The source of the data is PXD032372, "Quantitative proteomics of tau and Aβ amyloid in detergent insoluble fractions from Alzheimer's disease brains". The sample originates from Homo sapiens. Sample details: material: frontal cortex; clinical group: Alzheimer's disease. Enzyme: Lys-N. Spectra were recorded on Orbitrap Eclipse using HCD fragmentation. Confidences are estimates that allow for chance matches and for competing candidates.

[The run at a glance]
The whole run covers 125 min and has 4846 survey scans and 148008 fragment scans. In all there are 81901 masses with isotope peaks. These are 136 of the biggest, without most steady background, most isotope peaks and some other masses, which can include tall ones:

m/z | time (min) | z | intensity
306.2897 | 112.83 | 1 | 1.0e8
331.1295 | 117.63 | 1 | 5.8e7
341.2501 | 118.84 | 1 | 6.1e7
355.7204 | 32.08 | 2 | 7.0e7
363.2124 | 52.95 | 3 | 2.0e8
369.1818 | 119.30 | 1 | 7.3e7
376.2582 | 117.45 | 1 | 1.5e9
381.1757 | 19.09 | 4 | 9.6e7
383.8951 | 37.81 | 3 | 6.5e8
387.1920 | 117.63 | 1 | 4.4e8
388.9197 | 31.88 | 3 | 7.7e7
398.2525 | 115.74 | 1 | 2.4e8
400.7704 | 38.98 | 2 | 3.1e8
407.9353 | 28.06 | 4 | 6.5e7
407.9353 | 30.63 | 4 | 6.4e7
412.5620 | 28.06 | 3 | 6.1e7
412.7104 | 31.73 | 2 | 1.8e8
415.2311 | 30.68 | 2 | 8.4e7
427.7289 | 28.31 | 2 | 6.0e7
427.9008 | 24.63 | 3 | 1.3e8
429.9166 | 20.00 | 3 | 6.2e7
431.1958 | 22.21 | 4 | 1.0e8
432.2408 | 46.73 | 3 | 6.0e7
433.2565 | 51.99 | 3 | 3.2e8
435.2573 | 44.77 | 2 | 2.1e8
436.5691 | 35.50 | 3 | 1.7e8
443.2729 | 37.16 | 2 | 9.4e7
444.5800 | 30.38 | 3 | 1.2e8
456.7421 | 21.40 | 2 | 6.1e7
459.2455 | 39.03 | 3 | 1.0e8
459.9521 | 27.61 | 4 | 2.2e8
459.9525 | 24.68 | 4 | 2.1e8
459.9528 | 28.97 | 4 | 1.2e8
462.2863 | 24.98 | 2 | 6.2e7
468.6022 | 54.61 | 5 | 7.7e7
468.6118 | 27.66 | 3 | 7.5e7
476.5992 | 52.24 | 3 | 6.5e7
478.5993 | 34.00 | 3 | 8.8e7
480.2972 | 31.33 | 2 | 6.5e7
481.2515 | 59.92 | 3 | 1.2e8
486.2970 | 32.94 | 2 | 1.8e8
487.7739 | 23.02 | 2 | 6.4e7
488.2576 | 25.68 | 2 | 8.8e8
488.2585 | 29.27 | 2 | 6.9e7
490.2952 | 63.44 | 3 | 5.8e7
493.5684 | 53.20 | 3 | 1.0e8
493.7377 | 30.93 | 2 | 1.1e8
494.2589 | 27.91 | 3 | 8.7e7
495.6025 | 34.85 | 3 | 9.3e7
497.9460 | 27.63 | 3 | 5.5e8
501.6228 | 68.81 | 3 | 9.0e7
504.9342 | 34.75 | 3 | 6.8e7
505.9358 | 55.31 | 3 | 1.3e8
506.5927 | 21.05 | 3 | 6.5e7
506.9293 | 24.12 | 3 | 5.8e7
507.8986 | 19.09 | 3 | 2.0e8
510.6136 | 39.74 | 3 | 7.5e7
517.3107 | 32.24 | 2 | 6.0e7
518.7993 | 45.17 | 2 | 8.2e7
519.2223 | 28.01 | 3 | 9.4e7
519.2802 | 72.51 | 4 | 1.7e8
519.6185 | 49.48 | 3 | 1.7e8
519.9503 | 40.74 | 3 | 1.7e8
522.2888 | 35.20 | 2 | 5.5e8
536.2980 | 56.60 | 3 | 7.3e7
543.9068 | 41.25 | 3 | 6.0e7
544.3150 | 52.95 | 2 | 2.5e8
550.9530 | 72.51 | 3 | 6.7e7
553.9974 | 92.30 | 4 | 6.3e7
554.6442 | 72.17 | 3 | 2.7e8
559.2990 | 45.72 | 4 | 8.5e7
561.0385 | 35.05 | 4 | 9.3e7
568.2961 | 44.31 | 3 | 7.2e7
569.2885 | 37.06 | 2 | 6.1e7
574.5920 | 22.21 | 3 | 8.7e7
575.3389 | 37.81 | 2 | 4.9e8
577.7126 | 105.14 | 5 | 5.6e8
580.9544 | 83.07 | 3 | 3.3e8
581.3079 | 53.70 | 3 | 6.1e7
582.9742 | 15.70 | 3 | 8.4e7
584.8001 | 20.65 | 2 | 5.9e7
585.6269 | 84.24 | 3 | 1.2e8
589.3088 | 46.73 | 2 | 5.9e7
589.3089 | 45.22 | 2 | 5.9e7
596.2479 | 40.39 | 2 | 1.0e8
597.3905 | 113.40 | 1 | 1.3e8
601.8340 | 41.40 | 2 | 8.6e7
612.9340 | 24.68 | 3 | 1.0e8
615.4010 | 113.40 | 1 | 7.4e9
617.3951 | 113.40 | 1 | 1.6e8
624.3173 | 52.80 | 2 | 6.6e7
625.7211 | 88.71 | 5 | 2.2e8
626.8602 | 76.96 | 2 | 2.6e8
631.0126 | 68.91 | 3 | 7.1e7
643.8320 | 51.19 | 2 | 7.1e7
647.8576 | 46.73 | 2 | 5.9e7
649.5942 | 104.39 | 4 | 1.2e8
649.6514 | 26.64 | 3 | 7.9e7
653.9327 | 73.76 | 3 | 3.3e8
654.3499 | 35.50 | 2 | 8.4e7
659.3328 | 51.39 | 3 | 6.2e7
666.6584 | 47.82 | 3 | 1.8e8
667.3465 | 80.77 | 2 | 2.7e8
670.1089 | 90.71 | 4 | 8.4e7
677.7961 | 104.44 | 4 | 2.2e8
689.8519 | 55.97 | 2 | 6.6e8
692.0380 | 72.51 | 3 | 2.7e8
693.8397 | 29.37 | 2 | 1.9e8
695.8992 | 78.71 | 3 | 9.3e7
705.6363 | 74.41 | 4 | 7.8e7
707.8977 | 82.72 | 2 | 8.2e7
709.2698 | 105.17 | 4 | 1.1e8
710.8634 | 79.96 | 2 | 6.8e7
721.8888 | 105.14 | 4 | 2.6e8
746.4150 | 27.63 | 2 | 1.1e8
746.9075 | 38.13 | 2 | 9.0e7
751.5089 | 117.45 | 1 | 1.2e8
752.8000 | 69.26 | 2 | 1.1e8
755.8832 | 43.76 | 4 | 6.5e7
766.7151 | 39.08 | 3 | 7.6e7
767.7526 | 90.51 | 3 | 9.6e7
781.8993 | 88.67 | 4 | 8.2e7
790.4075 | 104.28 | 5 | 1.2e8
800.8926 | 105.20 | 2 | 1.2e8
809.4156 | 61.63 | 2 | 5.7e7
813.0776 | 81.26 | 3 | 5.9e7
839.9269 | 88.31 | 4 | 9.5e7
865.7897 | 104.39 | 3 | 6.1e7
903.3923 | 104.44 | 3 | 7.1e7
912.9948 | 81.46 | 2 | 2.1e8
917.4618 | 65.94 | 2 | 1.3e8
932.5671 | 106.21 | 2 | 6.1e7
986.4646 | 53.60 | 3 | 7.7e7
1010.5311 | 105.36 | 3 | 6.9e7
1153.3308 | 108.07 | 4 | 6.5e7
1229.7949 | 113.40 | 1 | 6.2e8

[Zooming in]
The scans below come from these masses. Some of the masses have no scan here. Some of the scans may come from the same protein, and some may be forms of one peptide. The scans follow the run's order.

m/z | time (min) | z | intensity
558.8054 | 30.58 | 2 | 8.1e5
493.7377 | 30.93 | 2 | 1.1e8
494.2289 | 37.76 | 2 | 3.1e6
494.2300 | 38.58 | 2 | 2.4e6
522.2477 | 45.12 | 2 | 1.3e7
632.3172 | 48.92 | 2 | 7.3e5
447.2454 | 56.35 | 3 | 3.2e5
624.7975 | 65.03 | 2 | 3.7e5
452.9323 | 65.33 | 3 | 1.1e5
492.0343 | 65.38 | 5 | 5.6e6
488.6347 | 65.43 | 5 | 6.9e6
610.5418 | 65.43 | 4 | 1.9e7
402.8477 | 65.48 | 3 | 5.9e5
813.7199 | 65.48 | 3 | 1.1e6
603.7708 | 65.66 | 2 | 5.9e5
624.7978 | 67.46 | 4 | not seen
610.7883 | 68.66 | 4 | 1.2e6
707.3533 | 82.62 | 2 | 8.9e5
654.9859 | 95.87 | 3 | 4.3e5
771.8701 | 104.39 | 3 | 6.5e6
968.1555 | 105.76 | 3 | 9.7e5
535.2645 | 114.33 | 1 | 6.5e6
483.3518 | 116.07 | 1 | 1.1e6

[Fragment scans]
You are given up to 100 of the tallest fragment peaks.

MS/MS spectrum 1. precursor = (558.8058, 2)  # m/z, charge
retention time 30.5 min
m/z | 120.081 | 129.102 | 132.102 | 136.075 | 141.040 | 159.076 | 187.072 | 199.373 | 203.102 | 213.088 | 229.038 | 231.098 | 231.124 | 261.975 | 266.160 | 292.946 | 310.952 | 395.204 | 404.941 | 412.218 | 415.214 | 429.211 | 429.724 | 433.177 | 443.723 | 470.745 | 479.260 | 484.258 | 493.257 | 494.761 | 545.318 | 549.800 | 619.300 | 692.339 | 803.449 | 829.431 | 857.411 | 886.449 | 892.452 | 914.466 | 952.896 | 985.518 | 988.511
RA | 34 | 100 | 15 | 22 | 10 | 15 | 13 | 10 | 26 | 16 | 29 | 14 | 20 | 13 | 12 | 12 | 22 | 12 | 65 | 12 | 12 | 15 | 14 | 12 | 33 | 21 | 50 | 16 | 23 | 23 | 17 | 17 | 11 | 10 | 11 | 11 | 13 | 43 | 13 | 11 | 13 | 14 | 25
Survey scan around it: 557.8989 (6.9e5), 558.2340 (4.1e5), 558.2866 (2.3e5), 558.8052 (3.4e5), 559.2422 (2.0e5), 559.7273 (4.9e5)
Ion assignments:
m/z 120.081: Imm-F
m/z 132.102: y1
m/z 266.160: b2
m/z 395.204: b3
m/z 443.723: b7(2+)
m/z 484.258: b8-H2O(2+)
m/z 493.257: b8(2+)
m/z 494.761: y8(2+)
m/z 549.800: p-H2O(2+)
m/z 886.449: b7
m/z 985.518: b8
m/z 988.511: y8
Best hit: KHEKFSEVL [more likely than not, 80%]; alternatively none of these [less likely, 20%]

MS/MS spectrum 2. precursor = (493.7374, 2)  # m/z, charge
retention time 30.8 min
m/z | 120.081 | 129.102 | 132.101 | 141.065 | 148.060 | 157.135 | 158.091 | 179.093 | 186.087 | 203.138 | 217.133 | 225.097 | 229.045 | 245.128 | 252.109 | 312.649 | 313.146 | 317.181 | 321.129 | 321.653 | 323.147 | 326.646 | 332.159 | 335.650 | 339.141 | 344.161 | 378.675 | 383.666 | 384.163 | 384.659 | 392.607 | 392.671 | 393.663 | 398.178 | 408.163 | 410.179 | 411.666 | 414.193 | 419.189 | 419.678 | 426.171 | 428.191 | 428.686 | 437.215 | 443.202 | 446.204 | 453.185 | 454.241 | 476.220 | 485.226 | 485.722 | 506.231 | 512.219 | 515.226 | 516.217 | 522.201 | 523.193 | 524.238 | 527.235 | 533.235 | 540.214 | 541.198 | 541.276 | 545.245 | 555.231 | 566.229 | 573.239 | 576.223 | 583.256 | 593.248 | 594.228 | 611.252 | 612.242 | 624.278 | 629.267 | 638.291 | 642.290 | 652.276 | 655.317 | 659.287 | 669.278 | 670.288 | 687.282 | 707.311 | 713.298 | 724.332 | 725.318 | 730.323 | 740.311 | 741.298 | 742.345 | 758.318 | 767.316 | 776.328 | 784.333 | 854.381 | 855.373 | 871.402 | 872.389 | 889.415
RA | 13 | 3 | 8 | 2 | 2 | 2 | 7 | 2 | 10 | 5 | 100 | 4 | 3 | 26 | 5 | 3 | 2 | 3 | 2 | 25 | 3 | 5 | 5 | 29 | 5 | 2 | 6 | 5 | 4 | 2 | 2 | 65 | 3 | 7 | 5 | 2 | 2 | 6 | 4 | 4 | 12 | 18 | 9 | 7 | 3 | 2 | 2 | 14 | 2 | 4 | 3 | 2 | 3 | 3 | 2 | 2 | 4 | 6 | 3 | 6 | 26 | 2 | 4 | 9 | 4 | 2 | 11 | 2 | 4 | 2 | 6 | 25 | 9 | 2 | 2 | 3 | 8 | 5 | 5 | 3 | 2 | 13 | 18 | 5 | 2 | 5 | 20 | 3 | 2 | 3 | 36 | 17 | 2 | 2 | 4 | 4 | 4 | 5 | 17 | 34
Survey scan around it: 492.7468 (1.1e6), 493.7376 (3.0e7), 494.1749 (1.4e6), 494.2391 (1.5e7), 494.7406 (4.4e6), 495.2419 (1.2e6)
Ion assignments:
m/z 120.081: Imm-F
m/z 132.101: y1
m/z 158.091: internal NA-CO
m/z 186.087: internal NA
m/z 203.138: y2
m/z 217.133: a2
m/z 225.097: internal SH
m/z 245.128: b2
m/z 252.109: internal HN
m/z 317.181: y3
m/z 321.129: internal NSH-H2O
m/z 323.147: internal HNA
m/z 326.646: b6-H2O(2+)
m/z 332.159: b3
m/z 335.650: b6(2+)
m/z 339.141: internal NSH
m/z 383.666: b7-H2O(2+)
m/z 384.163: b7-NH3(2+)
m/z 392.671: b7(2+)
m/z 410.179: internal SHNA
m/z 419.189: b8-H2O(2+)
m/z 419.678: b8-NH3(2+)
m/z 426.171: internal SNSH
m/z 428.191: b8(2+)
m/z 437.215: y4-NH3
m/z 446.204: b4
m/z 453.185: internal NSHN
m/z 454.241: y4
m/z 485.226: p-NH3(2+)
m/z 515.226: b5-H2O
m/z 533.235: b5
m/z 541.276: y5
m/z 638.291: y6-NH3
m/z 652.276: b6-H2O
m/z 655.317: y6
m/z 670.288: b6
m/z 724.332: y7-H2O
m/z 725.318: y7-NH3
m/z 742.345: y7
m/z 767.316: b7-NH3
m/z 784.333: b7
m/z 855.373: b8
m/z 871.402: y8-H2O
m/z 872.389: y8-NH3
m/z 889.415: y8
Best hit: PFSNSHNAL [almost certain, 99%]

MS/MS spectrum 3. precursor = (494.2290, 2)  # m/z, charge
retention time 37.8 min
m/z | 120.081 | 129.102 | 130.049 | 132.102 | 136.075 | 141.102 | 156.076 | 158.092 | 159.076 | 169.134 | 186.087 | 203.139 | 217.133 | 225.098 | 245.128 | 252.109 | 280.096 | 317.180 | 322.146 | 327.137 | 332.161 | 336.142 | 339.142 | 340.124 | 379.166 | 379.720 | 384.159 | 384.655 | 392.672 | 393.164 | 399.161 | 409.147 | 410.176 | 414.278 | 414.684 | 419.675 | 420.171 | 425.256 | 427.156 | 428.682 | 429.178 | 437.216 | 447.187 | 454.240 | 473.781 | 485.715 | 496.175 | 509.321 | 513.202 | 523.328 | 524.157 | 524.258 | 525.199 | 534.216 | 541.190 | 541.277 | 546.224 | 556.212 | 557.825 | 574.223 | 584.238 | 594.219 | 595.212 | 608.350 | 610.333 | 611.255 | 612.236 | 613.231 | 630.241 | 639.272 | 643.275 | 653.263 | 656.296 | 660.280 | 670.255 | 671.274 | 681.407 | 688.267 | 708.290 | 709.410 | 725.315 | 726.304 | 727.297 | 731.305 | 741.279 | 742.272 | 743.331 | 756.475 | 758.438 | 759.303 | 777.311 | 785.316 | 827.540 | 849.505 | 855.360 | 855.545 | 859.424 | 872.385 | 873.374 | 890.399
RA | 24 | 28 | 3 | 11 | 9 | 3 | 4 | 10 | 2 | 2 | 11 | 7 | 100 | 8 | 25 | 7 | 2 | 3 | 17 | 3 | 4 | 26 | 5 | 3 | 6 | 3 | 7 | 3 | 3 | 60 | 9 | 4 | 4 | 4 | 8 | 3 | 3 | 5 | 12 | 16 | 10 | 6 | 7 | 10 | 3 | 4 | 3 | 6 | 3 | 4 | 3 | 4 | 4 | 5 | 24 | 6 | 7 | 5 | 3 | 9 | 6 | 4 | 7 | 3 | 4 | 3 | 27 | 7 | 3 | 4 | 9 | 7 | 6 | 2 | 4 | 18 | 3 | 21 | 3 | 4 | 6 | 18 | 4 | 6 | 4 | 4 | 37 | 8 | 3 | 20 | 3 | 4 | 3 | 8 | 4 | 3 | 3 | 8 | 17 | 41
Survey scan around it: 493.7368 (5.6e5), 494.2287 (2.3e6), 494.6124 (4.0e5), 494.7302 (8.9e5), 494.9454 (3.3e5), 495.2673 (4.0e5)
Compared with scan 2, this peptide measures about 0.98 Da heavier. Recurring here: scan 2's b2, b3, y1, y2, y3, y4 and y5. Moved by the same mass, divided by the ion's charge: scan 2's b4 to 447.187, b5 to 534.216, b6 to 671.274, b6(2+) to 336.142, b7 to 785.316.
Ion assignments:
m/z 120.081: Imm-F
m/z 132.102: y1
m/z 158.092: internal NA-CO
m/z 186.087: internal NA
m/z 203.139: y2
m/z 217.133: a2
m/z 225.098: internal SH
m/z 245.128: b2
m/z 252.109: internal HN
m/z 317.180: y3
m/z 327.137: b6-H2O(2+)
m/z 332.161: b3
m/z 336.142: b6(2+)
m/z 339.142: internal SHN
m/z 340.124: internal N(deam)SH
m/z 384.159: b7-H2O(2+)
m/z 393.164: b7(2+)
m/z 410.176: internal SHNA
m/z 419.675: b8-H2O(2+)
m/z 420.171: b8-NH3(2+)
m/z 427.156: internal SN(deam)SH
m/z 428.682: b8(2+)
m/z 429.178: b4-H2O
m/z 437.216: y4-NH3
m/z 447.187: b4
m/z 454.240: y4
m/z 485.715: p-NH3(2+)
m/z 534.216: b5
m/z 541.277: y5
m/z 639.272: y6-NH3
m/z 653.263: b6-H2O
m/z 656.296: y6
m/z 671.274: b6
m/z 725.315: y7-H2O
m/z 726.304: y7-NH3
m/z 743.331: y7
m/z 785.316: b7
m/z 872.385: y8-H2O
m/z 873.374: y8-NH3
m/z 890.399: y8
Best hit: PFSN(deam)SHNAL [almost certain, 99%]

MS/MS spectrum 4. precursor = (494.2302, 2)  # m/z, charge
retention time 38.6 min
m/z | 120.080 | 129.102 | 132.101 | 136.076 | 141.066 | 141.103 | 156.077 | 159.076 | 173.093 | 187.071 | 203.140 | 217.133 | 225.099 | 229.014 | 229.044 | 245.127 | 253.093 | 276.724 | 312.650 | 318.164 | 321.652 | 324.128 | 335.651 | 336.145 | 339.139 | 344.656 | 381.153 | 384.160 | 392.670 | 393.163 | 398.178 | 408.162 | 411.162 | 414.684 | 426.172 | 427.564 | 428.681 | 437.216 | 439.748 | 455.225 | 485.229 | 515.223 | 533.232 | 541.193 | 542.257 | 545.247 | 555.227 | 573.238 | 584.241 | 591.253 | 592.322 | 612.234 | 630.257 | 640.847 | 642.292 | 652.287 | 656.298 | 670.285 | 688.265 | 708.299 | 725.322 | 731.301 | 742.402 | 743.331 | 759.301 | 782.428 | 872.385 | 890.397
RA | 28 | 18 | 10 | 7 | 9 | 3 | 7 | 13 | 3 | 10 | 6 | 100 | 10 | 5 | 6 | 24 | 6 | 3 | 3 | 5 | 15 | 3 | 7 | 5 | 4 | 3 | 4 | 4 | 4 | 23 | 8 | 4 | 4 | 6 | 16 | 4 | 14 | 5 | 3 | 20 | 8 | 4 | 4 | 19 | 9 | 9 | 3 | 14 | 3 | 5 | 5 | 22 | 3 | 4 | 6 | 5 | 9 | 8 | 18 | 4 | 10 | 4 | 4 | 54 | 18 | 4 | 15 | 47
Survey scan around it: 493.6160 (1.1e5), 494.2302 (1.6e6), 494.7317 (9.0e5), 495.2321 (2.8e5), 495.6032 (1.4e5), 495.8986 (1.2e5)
Same precursor as scan 3. A modification may sit on another residue here, which would move the fragments between the two sites. Recurring here: that scan's b2, b7(2+), b8(2+), y1, y2, y6, y7 and y8.
Ion assignments:
m/z 120.080: Imm-F
m/z 132.101: y1
m/z 159.076: internal N(deam)A-CO
m/z 187.071: internal N(deam)A
m/z 203.140: y2
m/z 217.133: a2
m/z 225.099: internal SH
m/z 245.127: b2
m/z 253.093: internal HN(deam)
m/z 318.164: y3
m/z 324.128: internal HN(deam)A
m/z 335.651: b6(2+)
m/z 339.139: internal NSH
m/z 384.160: b7-H2O(2+)
m/z 393.163: b7(2+)
m/z 411.162: internal SHN(deam)A
m/z 426.172: internal SNSH
m/z 428.681: b8(2+)
m/z 437.216: y4-H2O
m/z 455.225: y4
m/z 485.229: p-H2O(2+)
m/z 515.223: b5-H2O
m/z 533.232: b5
m/z 542.257: y5
m/z 652.287: b6-H2O
m/z 656.298: y6
m/z 670.285: b6
m/z 725.322: y7-H2O
m/z 743.331: y7
m/z 872.385: y8-H2O
m/z 890.397: y8
Best hit: PFSNSHN(deam)AL [almost certain, 98%]

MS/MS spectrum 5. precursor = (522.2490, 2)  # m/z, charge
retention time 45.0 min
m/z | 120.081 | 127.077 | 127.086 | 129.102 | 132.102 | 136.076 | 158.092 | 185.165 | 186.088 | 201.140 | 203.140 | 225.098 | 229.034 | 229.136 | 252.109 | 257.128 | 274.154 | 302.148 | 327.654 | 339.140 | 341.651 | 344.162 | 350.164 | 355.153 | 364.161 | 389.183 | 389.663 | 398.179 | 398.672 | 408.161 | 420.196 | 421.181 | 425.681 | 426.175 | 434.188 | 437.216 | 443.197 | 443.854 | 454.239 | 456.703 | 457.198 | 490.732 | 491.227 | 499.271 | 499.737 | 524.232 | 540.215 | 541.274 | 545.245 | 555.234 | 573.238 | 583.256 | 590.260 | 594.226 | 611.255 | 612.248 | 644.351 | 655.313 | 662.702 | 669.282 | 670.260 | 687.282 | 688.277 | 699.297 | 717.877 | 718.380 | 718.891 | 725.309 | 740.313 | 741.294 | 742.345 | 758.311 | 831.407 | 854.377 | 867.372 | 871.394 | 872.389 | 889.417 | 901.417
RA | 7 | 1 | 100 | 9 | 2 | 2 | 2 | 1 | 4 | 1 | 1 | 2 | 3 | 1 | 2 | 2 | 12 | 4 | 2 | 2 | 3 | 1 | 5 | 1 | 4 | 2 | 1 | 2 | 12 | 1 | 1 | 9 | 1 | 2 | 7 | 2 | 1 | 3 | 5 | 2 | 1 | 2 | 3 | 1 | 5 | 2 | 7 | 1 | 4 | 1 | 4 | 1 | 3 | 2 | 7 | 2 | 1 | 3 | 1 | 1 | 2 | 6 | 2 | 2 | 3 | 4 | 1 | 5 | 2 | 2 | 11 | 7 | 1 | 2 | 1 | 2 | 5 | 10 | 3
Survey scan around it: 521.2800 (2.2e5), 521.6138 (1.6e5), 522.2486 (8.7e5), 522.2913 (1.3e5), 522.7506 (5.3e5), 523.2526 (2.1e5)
Against scan 2, this peptide measures about 57.02 Da heavier. The peaks in common include that scan's y1, y2, y4, y5, y6, y7 and y8. Moved by the same mass, divided by the ion's charge: that scan's b2 to 302.148, b3 to 389.183, b5 to 590.260, b6(2+) to 364.161, b7(2+) to 421.181.
Ion assignments:
m/z 120.081: Imm-F
m/z 127.086: a1
m/z 132.102: y1
m/z 158.092: internal NA-CO
m/z 186.088: internal NA
m/z 203.140: y2
m/z 225.098: internal SH
m/z 252.109: internal HN
m/z 274.154: a2
m/z 302.148: b2
m/z 339.140: internal NSH
m/z 355.153: b6-H2O(2+)
m/z 364.161: b6(2+)
m/z 389.183: b3
m/z 421.181: b7(2+)
m/z 426.175: internal SNSH
m/z 437.216: y4-NH3
m/z 454.239: y4
m/z 456.703: b8(2+)
m/z 541.274: y5
m/z 573.238: b5-NH3
m/z 590.260: b5
m/z 655.313: y6
m/z 725.309: y7-NH3
m/z 742.345: y7
m/z 871.394: y8-H2O
m/z 872.389: y8-NH3
m/z 889.417: y8
Best hit: (cam)-PFSNSHNAL [highly likely, 85%]; alternatively none of these [less likely, 15%]

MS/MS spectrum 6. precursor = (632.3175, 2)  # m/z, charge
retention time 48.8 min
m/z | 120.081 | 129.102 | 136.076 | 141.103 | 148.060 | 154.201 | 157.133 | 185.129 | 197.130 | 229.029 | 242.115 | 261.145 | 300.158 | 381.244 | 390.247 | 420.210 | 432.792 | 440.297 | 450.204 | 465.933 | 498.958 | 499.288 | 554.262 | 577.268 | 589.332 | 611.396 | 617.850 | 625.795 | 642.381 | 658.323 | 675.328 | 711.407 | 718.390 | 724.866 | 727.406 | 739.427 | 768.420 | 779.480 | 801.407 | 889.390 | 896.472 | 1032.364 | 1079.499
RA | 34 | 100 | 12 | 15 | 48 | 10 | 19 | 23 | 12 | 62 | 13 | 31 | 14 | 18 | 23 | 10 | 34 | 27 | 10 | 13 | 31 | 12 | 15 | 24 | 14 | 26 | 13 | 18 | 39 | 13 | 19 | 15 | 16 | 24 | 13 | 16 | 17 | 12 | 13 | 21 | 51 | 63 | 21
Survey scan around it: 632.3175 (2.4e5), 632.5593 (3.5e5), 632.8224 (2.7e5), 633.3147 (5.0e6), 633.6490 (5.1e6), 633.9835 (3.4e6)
Ion assignments: nothing assigned
Best hit: no reliable match

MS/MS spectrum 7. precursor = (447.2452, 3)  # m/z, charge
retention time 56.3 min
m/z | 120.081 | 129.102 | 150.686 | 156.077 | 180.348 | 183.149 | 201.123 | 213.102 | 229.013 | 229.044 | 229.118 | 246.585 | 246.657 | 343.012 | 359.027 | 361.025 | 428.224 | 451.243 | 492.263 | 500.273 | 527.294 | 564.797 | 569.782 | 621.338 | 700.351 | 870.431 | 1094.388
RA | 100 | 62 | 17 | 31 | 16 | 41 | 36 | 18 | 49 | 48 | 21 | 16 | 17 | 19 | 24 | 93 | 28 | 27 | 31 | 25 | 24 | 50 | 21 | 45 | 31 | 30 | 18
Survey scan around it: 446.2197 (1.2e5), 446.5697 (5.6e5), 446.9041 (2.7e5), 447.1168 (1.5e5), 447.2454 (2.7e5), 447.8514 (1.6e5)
Ion assignments:
m/z 156.077: y1
m/z 213.102: y2
m/z 428.224: y4
m/z 492.263: y9(2+)
m/z 527.294: y5
m/z 700.351: b6
m/z 870.431: y8
Best hit: KDIIDDLVKSGH [almost certain, 99%]

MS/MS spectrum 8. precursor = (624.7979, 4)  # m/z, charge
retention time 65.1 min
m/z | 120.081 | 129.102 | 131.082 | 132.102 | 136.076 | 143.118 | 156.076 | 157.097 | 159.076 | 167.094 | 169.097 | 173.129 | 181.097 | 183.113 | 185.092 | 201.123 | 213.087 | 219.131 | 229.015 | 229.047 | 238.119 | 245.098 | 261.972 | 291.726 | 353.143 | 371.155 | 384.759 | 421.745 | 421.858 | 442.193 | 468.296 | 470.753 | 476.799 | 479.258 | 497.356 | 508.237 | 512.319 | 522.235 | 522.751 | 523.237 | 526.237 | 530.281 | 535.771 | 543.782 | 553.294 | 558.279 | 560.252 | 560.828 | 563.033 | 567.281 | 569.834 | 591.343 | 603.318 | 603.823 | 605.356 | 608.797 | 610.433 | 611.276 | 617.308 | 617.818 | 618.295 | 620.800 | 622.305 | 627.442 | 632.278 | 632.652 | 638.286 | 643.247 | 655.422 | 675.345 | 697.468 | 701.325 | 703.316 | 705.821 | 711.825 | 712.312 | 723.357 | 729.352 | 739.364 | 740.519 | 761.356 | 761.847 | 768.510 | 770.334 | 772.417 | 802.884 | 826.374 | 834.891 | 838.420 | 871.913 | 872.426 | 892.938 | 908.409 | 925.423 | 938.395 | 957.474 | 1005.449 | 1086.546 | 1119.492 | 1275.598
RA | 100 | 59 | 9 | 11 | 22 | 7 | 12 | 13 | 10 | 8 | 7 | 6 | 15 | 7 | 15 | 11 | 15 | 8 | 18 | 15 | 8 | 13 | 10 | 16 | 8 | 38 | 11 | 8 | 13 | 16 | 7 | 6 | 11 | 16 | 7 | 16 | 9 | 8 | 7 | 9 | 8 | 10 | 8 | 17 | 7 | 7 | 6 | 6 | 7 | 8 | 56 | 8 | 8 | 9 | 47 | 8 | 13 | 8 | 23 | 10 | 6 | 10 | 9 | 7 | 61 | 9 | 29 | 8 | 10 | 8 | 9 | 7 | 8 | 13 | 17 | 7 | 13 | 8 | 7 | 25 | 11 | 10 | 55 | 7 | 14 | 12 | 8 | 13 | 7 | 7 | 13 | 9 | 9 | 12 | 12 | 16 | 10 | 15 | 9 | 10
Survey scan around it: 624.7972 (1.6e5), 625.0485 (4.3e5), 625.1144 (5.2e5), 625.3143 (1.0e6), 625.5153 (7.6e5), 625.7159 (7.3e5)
Ion assignments:
m/z 120.081: Imm-F
m/z 421.745: b7(2+)
m/z 421.858: y11(3+)
m/z 470.753: b8-NH3(2+)
m/z 479.258: b8(2+)
m/z 526.237: y9(2+)
m/z 543.782: b9(2+)
m/z 608.797: b10-NH3(2+)
m/z 617.308: b10(2+)
m/z 632.278: y11(2+)
m/z 705.821: y12(2+)
m/z 723.357: b12(2+)
m/z 770.334: y13(2+)
m/z 938.395: y8
m/z 1086.546: b9
m/z 1119.492: y19-NH3(2+)
Best hit: KLRFPAEDEFPDLSAH(cam)NNHMA [less likely, 20%]; alternatively KLRFPAEDEFPDLSAHNNH(cam)MA [less likely, 15%]; alternatively none of these [more likely than not, 65%]
Same sequence; the site is what is uncertain.

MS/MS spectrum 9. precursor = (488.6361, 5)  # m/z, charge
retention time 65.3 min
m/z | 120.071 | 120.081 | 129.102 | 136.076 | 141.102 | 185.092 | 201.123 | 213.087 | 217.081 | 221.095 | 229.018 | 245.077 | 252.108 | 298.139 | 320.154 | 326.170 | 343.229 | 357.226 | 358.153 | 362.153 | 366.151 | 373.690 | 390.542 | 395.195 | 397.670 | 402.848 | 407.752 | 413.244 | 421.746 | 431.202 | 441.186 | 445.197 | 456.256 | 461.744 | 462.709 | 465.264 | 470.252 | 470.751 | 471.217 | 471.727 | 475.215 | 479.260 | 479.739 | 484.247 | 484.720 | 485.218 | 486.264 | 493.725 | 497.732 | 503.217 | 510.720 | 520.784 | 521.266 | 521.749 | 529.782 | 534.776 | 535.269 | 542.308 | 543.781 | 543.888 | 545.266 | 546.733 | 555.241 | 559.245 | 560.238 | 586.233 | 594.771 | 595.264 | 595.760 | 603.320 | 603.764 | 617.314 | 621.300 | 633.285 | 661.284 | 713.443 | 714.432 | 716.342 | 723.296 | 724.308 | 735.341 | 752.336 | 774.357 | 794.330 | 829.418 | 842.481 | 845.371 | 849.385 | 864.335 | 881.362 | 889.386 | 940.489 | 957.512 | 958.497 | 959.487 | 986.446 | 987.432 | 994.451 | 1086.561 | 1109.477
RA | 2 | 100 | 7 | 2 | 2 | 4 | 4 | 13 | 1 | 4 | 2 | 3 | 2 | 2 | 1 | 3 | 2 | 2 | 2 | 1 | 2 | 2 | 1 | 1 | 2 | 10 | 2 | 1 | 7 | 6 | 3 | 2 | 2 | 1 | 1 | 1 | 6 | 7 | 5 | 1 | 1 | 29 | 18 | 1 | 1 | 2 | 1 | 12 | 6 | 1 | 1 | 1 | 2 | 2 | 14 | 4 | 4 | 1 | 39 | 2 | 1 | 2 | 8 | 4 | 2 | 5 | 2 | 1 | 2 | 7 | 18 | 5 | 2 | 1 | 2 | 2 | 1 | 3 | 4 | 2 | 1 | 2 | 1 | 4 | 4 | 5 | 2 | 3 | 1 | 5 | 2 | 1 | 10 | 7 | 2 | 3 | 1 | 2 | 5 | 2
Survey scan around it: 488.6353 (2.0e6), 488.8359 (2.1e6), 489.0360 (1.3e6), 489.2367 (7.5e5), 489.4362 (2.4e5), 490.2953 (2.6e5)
Ion assignments:
m/z 120.081: Imm-F
m/z 185.092: internal PD-CO
m/z 201.123: internal LS
m/z 213.087: internal PD
m/z 217.081: internal ED-CO
m/z 221.095: y2
m/z 245.077: internal ED
m/z 252.108: internal HN
m/z 298.139: internal PAE
m/z 326.170: internal PDL
m/z 357.226: b6(2+)
m/z 358.153: y3
m/z 362.153: y6(2+)
m/z 366.151: internal HNN
m/z 397.670: y7(2+)
m/z 402.848: y11(3+)
m/z 421.746: b7(2+)
m/z 441.186: y8(2+)
m/z 470.252: b8-H2O(2+)
m/z 470.751: b8-NH3(2+)
m/z 479.260: b8(2+)
m/z 497.732: y9(2+)
m/z 534.776: b9-H2O(2+)
m/z 535.269: b9-NH3(2+)
m/z 543.781: b9(2+)
m/z 546.733: y10-NH3(2+)
m/z 555.241: y10(2+)
m/z 586.233: y5
m/z 603.764: y11(2+)
m/z 617.314: b10(2+)
m/z 621.300: internal PDLSAH
m/z 713.443: b6
m/z 723.296: y6
m/z 794.330: y7
m/z 842.481: b7
m/z 864.335: y8-NH3
m/z 881.362: y8
m/z 940.489: b8-NH3
m/z 957.512: b8
m/z 994.451: y9
m/z 1086.561: b9
m/z 1109.477: y10
Best hit: KLRFPAEDEFPDLSAHNNHMA [almost certain, 99%]

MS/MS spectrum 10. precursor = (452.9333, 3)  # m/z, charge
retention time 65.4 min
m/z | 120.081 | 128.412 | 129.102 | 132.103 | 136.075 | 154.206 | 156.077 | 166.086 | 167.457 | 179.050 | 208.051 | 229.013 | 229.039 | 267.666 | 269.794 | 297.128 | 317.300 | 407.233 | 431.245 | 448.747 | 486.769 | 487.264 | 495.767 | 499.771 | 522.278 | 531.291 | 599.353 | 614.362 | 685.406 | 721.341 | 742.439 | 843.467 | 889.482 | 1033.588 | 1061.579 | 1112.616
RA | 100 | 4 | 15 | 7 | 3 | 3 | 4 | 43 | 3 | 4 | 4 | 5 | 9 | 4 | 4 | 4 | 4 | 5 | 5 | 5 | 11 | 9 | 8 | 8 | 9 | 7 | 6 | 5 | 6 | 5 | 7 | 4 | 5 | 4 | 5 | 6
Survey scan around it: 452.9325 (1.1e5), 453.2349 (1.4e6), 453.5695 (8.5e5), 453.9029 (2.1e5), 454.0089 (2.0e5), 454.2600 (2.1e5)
Ion assignments:
m/z 132.103: y1
m/z 407.233: b7(2+)
m/z 431.245: y4
m/z 685.406: b6
m/z 1112.616: b10
Best hit: KAELSRQLEGIL [highly likely, 90%]

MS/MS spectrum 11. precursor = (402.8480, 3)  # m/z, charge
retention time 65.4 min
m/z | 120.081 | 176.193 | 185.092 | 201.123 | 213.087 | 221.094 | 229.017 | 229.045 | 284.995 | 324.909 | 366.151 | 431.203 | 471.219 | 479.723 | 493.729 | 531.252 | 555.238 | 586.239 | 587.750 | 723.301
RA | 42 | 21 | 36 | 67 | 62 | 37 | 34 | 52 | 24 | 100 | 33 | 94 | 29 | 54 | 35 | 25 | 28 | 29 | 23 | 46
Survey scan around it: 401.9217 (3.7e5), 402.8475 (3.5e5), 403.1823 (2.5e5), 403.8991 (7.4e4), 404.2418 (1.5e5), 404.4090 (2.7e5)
Against scan 9, this peptide measures about 1232.62 Da lighter. The peaks in common include scan 9's y2, y5, y6 and y10(2+).
Ion assignments:
m/z 185.092: a2
m/z 213.087: b2
m/z 221.094: y2
m/z 366.151: internal HNN
m/z 493.729: b9(2+)
m/z 555.238: y10(2+)
m/z 586.239: y5
m/z 723.301: y6
Best hit: PDLSAHNNHMA [almost certain, 99%]

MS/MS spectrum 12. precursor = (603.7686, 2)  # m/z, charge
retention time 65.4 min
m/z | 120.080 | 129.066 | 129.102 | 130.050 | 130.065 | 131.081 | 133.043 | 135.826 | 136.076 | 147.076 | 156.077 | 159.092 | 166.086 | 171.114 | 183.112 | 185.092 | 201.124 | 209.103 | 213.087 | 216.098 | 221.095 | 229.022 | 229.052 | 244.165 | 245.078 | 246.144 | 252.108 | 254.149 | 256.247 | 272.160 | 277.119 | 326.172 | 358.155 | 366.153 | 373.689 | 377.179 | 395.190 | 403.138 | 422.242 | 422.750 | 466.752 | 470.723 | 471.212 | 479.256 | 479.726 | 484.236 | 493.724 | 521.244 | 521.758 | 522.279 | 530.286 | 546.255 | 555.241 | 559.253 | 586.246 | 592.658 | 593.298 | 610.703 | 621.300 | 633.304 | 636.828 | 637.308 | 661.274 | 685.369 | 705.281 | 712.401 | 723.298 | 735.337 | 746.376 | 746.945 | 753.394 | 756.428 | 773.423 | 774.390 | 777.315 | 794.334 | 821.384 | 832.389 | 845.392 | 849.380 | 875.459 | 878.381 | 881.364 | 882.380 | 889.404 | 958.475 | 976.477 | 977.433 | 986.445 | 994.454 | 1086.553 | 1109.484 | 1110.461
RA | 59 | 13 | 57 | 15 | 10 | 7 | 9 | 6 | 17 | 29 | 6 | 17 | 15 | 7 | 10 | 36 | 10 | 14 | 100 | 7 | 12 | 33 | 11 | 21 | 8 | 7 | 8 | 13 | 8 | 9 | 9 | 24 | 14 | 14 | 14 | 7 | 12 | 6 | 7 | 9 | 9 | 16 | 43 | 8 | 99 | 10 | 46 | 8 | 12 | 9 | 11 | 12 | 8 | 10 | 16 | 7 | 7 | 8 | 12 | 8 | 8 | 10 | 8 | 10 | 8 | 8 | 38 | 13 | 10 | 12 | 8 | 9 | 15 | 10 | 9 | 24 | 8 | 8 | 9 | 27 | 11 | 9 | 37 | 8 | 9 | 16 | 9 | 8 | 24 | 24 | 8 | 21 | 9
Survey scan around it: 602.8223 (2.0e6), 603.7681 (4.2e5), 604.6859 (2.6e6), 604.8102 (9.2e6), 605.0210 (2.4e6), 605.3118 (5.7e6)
Same neutral mass as scan 11, at another charge and at about the same time. Recurring here: that scan's b2, b9(2+), y2, y5, y6 and y10(2+).
Ion assignments:
m/z 185.092: a2
m/z 213.087: b2
m/z 221.095: y2
m/z 254.149: internal LSA-H2O
m/z 272.160: internal LSA
m/z 326.172: b3
m/z 358.155: y3
m/z 366.153: internal HNN
m/z 395.190: b4-H2O
m/z 484.236: b5
m/z 493.724: b9(2+)
m/z 555.241: y10(2+)
m/z 559.253: b10(2+)
m/z 586.246: y5
m/z 621.300: b6
m/z 723.298: y6
m/z 735.337: b7
m/z 777.315: y7-NH3
m/z 794.334: y7
m/z 821.384: a8
m/z 849.380: b8
m/z 881.364: y8
m/z 977.433: y9-NH3
m/z 986.445: b9
m/z 994.454: y9
m/z 1109.484: y10
Best hit: PDLSAHNNHMA [almost certain, 99%]

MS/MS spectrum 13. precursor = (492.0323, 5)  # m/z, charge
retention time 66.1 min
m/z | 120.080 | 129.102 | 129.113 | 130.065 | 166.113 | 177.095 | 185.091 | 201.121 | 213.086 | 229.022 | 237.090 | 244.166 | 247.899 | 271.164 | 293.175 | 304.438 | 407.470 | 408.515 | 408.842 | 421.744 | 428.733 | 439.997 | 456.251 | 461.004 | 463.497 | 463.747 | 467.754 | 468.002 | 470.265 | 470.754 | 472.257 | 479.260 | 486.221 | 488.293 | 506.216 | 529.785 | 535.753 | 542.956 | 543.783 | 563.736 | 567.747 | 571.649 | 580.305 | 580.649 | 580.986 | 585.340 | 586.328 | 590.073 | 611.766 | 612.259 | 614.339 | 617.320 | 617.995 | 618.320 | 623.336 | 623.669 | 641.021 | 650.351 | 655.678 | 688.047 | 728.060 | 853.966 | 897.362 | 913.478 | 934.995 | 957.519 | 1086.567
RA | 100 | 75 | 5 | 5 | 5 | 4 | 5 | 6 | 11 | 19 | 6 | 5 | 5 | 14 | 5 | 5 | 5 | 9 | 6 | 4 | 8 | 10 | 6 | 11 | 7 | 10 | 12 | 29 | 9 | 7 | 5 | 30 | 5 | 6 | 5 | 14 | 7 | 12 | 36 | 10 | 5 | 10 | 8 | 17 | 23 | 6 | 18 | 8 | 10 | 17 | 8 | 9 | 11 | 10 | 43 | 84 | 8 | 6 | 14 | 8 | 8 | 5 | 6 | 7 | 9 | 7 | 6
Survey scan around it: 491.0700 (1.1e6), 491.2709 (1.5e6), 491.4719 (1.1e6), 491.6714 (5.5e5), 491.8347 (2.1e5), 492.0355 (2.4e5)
Ion assignments:
m/z 120.080: Imm-F
m/z 129.113: Imm-R
m/z 237.090: y2
m/z 408.515: y11(3+)
m/z 421.744: b7(2+)
m/z 470.265: b8-H2O(2+)
m/z 470.754: b8-NH3(2+)
m/z 479.260: b8(2+)
m/z 506.216: y9(2+)
m/z 543.783: b9(2+)
m/z 563.736: y10(2+)
m/z 612.259: y11(2+)
m/z 617.320: b10(2+)
m/z 957.519: b8
m/z 1086.567: b9
Best hit: KLRFPAEDEFPDLSAHNN(deam)HM(ox)A [less likely, 35%]; alternatively KLRFPAEDEFPDLSAHN(deam)NHM(ox)A [less likely, 30%]; alternatively none of these [less likely, 35%]
Same sequence; the site is what is uncertain.

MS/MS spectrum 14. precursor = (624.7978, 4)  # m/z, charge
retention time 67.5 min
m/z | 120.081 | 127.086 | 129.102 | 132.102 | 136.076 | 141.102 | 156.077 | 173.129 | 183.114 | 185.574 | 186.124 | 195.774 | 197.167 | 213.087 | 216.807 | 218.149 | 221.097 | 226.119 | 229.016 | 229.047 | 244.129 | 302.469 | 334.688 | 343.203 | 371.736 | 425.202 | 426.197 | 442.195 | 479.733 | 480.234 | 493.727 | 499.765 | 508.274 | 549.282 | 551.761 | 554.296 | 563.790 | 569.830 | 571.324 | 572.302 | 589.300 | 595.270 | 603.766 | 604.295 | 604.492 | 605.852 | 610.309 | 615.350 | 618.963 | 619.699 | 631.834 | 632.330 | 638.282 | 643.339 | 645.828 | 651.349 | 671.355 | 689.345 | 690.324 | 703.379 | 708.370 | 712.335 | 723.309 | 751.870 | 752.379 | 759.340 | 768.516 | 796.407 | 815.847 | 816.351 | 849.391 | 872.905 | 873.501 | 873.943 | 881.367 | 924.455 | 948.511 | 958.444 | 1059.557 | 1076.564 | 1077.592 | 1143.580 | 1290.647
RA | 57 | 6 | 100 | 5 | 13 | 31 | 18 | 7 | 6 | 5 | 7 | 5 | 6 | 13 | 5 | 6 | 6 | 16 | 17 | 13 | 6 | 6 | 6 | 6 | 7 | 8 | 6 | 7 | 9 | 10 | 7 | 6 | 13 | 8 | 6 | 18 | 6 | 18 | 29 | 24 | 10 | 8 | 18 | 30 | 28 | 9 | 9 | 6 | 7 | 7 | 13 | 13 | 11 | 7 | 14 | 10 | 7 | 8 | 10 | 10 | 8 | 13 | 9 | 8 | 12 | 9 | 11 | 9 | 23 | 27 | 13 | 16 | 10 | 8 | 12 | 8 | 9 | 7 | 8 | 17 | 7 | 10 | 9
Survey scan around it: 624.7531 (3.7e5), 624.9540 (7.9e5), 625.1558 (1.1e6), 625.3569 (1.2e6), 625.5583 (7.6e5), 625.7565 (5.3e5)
Ion assignments:
m/z 120.081: Imm-F
m/z 221.097: y2
m/z 563.790: b9-NH3(2+)
m/z 572.302: b9(2+)
m/z 603.766: y11(2+)
m/z 645.828: b10(2+)
m/z 723.309: y6
m/z 751.870: b12(2+)
m/z 881.367: y8
m/z 1143.580: b9
m/z 1290.647: b10
Best hit: KLRFPAEDE(cam)FPDLSAHNNHMA [less likely, 10%]; alternatively KLRFPAE(cam)DEFPDLSAHNNHMA [less likely, 10%]; alternatively KLRFPAED(cam)EFPDLSAHNNHMA [less likely, 10%]; alternatively none of these [more likely than not, 70%]
Same sequence; the site is what is uncertain.

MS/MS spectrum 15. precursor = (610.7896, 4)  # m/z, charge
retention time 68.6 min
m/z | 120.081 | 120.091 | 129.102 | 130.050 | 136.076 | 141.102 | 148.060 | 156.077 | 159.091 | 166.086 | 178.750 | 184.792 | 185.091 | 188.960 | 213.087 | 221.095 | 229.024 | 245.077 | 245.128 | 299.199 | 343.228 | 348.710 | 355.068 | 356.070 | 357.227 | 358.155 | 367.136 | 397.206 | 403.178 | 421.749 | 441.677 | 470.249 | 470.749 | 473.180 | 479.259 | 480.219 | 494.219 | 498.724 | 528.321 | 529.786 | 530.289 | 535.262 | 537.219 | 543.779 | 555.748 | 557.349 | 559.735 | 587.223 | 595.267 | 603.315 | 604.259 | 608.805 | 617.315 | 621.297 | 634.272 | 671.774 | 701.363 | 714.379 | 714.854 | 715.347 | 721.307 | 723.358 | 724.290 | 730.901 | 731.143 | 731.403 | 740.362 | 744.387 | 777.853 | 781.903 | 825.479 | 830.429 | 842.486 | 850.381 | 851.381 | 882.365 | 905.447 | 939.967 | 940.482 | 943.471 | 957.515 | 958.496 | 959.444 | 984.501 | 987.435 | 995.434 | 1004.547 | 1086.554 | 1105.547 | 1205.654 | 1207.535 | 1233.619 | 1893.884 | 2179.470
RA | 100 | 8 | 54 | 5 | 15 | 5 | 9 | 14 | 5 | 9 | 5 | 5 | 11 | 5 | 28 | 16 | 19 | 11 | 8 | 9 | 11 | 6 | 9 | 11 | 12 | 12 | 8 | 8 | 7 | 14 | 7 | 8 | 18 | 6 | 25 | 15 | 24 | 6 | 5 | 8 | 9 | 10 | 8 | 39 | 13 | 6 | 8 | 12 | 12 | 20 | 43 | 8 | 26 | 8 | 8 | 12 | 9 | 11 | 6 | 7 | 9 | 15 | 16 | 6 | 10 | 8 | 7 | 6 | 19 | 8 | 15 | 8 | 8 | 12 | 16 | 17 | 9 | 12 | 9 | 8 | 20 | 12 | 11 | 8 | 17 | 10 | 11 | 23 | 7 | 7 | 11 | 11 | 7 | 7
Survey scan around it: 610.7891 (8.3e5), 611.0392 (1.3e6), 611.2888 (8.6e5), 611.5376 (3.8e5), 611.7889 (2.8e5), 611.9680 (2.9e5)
Against scan 9, the neutral mass is about 0.99 Da heavier. Recurring here: that scan's b7(2+), b8, b8(2+), b9, b9(2+), b10(2+), y2 and y3. Shifted by that mass, divided by the ion's charge: that scan's y5 to 587.223, y6 to 724.290, y8 to 882.365, y8(2+) to 441.677, y9 to 995.434.
Ion assignments:
m/z 120.081: Imm-F
m/z 185.091: internal PD-CO
m/z 213.087: internal PD
m/z 221.095: y2
m/z 245.077: internal ED
m/z 245.128: internal FP
m/z 348.710: b6-NH3(2+)
m/z 357.227: b6(2+)
m/z 358.155: y3
m/z 367.136: internal HNN(deam)
m/z 403.178: y11(3+)
m/z 421.749: b7(2+)
m/z 441.677: y8(2+)
m/z 470.249: b8-H2O(2+)
m/z 470.749: b8-NH3(2+)
m/z 473.180: y4
m/z 479.259: b8(2+)
m/z 528.321: b4-NH3
m/z 535.262: b9-NH3(2+)
m/z 543.779: b9(2+)
m/z 587.223: y5
m/z 595.267: y11-H2O(2+)
m/z 604.259: y11(2+)
m/z 608.805: b10-NH3(2+)
m/z 617.315: b10(2+)
m/z 621.297: internal PDLSAH
m/z 714.854: b12-NH3(2+)
m/z 723.358: b12(2+)
m/z 724.290: y6
m/z 842.486: b7
m/z 882.365: y8
m/z 940.482: b8-NH3
m/z 957.515: b8
m/z 984.501: b17(2+)
m/z 995.434: y9
m/z 1086.554: b9
m/z 1207.535: y11
m/z 1233.619: b10
Best hit: KLRFPAEDEFPDLSAHNN(deam)HMA [highly likely, 90%]; alternatively KLRFPAEDEFPDLSAHN(deam)NHMA [less likely, 10%]
Same sequence; the site is what is uncertain.

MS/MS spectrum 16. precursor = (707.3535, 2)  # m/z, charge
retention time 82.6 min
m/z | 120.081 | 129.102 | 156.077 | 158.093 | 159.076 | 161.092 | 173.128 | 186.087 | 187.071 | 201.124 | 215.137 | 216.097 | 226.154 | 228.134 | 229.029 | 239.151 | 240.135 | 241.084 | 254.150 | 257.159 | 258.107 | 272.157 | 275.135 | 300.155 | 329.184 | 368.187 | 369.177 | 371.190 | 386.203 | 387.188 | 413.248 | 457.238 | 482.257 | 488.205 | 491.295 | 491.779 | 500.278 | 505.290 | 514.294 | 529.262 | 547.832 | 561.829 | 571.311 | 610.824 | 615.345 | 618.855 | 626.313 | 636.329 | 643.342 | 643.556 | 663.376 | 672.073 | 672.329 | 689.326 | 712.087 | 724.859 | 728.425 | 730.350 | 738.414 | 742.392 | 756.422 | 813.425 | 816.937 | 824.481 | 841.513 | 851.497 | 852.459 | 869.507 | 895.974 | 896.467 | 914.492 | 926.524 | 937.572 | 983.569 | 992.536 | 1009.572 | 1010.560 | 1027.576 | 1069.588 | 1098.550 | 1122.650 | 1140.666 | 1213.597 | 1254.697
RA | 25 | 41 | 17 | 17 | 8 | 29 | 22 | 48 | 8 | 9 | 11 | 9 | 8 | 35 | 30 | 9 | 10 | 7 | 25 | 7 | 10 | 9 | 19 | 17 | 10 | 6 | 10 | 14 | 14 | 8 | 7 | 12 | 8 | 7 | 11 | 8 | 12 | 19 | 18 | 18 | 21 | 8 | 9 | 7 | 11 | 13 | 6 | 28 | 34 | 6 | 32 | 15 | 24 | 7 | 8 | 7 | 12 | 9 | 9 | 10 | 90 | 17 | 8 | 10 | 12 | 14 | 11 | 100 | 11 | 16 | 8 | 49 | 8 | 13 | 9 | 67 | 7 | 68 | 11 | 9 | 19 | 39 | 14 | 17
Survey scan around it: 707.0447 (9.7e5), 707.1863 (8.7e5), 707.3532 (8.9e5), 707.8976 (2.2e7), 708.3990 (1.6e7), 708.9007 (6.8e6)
Ion assignments:
m/z 173.128: a2
m/z 201.124: b2
m/z 488.205: b5
m/z 529.262: y4
m/z 672.329: b7
m/z 742.392: y6
m/z 813.425: y7
m/z 926.524: y8
m/z 1098.550: y10
m/z 1213.597: y11
Best hit: SLDGDLAGRYYAL [more likely than not, 70%]; alternatively none of these [less likely, 30%]

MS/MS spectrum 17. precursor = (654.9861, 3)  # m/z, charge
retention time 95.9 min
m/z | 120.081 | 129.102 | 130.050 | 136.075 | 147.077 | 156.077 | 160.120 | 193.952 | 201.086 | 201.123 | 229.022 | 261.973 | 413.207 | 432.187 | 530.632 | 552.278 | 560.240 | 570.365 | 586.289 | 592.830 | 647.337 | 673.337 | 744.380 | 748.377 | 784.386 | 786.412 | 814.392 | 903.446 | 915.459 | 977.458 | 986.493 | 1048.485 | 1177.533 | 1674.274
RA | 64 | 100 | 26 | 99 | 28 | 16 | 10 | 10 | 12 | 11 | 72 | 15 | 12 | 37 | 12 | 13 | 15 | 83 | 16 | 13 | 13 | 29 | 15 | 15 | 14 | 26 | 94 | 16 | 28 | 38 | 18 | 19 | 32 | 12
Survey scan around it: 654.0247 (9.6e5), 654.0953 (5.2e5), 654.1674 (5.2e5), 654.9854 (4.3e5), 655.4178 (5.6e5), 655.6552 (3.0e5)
Ion assignments:
m/z 120.081: Imm-F
m/z 130.050: y1-H2O
m/z 136.075: Imm-Y
m/z 201.086: internal AE
m/z 201.123: internal SI
m/z 432.187: y3
m/z 560.240: y4
m/z 586.289: b6
m/z 673.337: y5
m/z 786.412: y6
m/z 814.392: b8
m/z 915.459: y7
m/z 977.458: b9
m/z 986.493: y8
m/z 1048.485: b10
m/z 1177.533: b11
Best hit: KADSPSIDYAELLQHFE [almost certain, 99%]

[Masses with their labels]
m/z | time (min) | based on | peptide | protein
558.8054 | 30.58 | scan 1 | KHEKFSEVL (uncertain) | CKB, if the peptide is right
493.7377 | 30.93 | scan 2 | PFSNSHNAL | CKB
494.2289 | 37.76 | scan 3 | PFSN(deam)SHNAL | CKB
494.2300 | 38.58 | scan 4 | PFSNSHN(deam)AL | CKB
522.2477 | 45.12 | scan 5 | (cam)-PFSNSHNAL | CKB
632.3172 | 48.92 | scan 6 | unassigned | -
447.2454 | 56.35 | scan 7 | KDIIDDLVKSGH | DST
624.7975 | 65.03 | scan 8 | KLRFPAEDEFPDLSAH(cam)NNHMA (only a guess) | CKB, if the peptide is right
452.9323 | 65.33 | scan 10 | KAELSRQLEGIL | DST
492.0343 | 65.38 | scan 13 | KLRFPAEDEFPDLSAHNN(deam)HM(ox)A (only a guess) | CKB, if the peptide is right
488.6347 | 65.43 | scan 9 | KLRFPAEDEFPDLSAHNNHMA | CKB
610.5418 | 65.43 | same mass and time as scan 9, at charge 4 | KLRFPAEDEFPDLSAHNNHMA | CKB
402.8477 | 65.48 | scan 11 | PDLSAHNNHMA | CKB
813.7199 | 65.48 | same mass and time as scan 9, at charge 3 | KLRFPAEDEFPDLSAHNNHMA | CKB
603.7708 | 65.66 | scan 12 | PDLSAHNNHMA | CKB
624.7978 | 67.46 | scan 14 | KLRFPAEDE(cam)FPDLSAHNNHMA (only a guess) | CKB, if the peptide is right
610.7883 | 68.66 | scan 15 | KLRFPAEDEFPDLSAHNN(deam)HMA (site uncertain) | CKB
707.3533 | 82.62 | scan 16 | SLDGDLAGRYYAL (uncertain) | CKB, if the peptide is right
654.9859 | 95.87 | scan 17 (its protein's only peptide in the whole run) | KADSPSIDYAELLQHFE | VAC14 (rests on one peptide)
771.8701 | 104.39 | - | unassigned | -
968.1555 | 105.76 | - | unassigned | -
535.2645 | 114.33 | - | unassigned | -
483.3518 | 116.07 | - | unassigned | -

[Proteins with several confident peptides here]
- Scans 2, 3, 4, 5, 9, 11, 12 and 15: 3 peptides of Creatine kinase B-type (CKB, P12277). These scans cover residues 2-31 of its 381 residues. Scans 1, 8, 13, 14 and 16 may belong here too.
- Scans 7 and 10: 2 peptides of Dystonin (DST, Q03001). These scans cover residues 4813-4824 and 5882-5893 of its 7570 residues.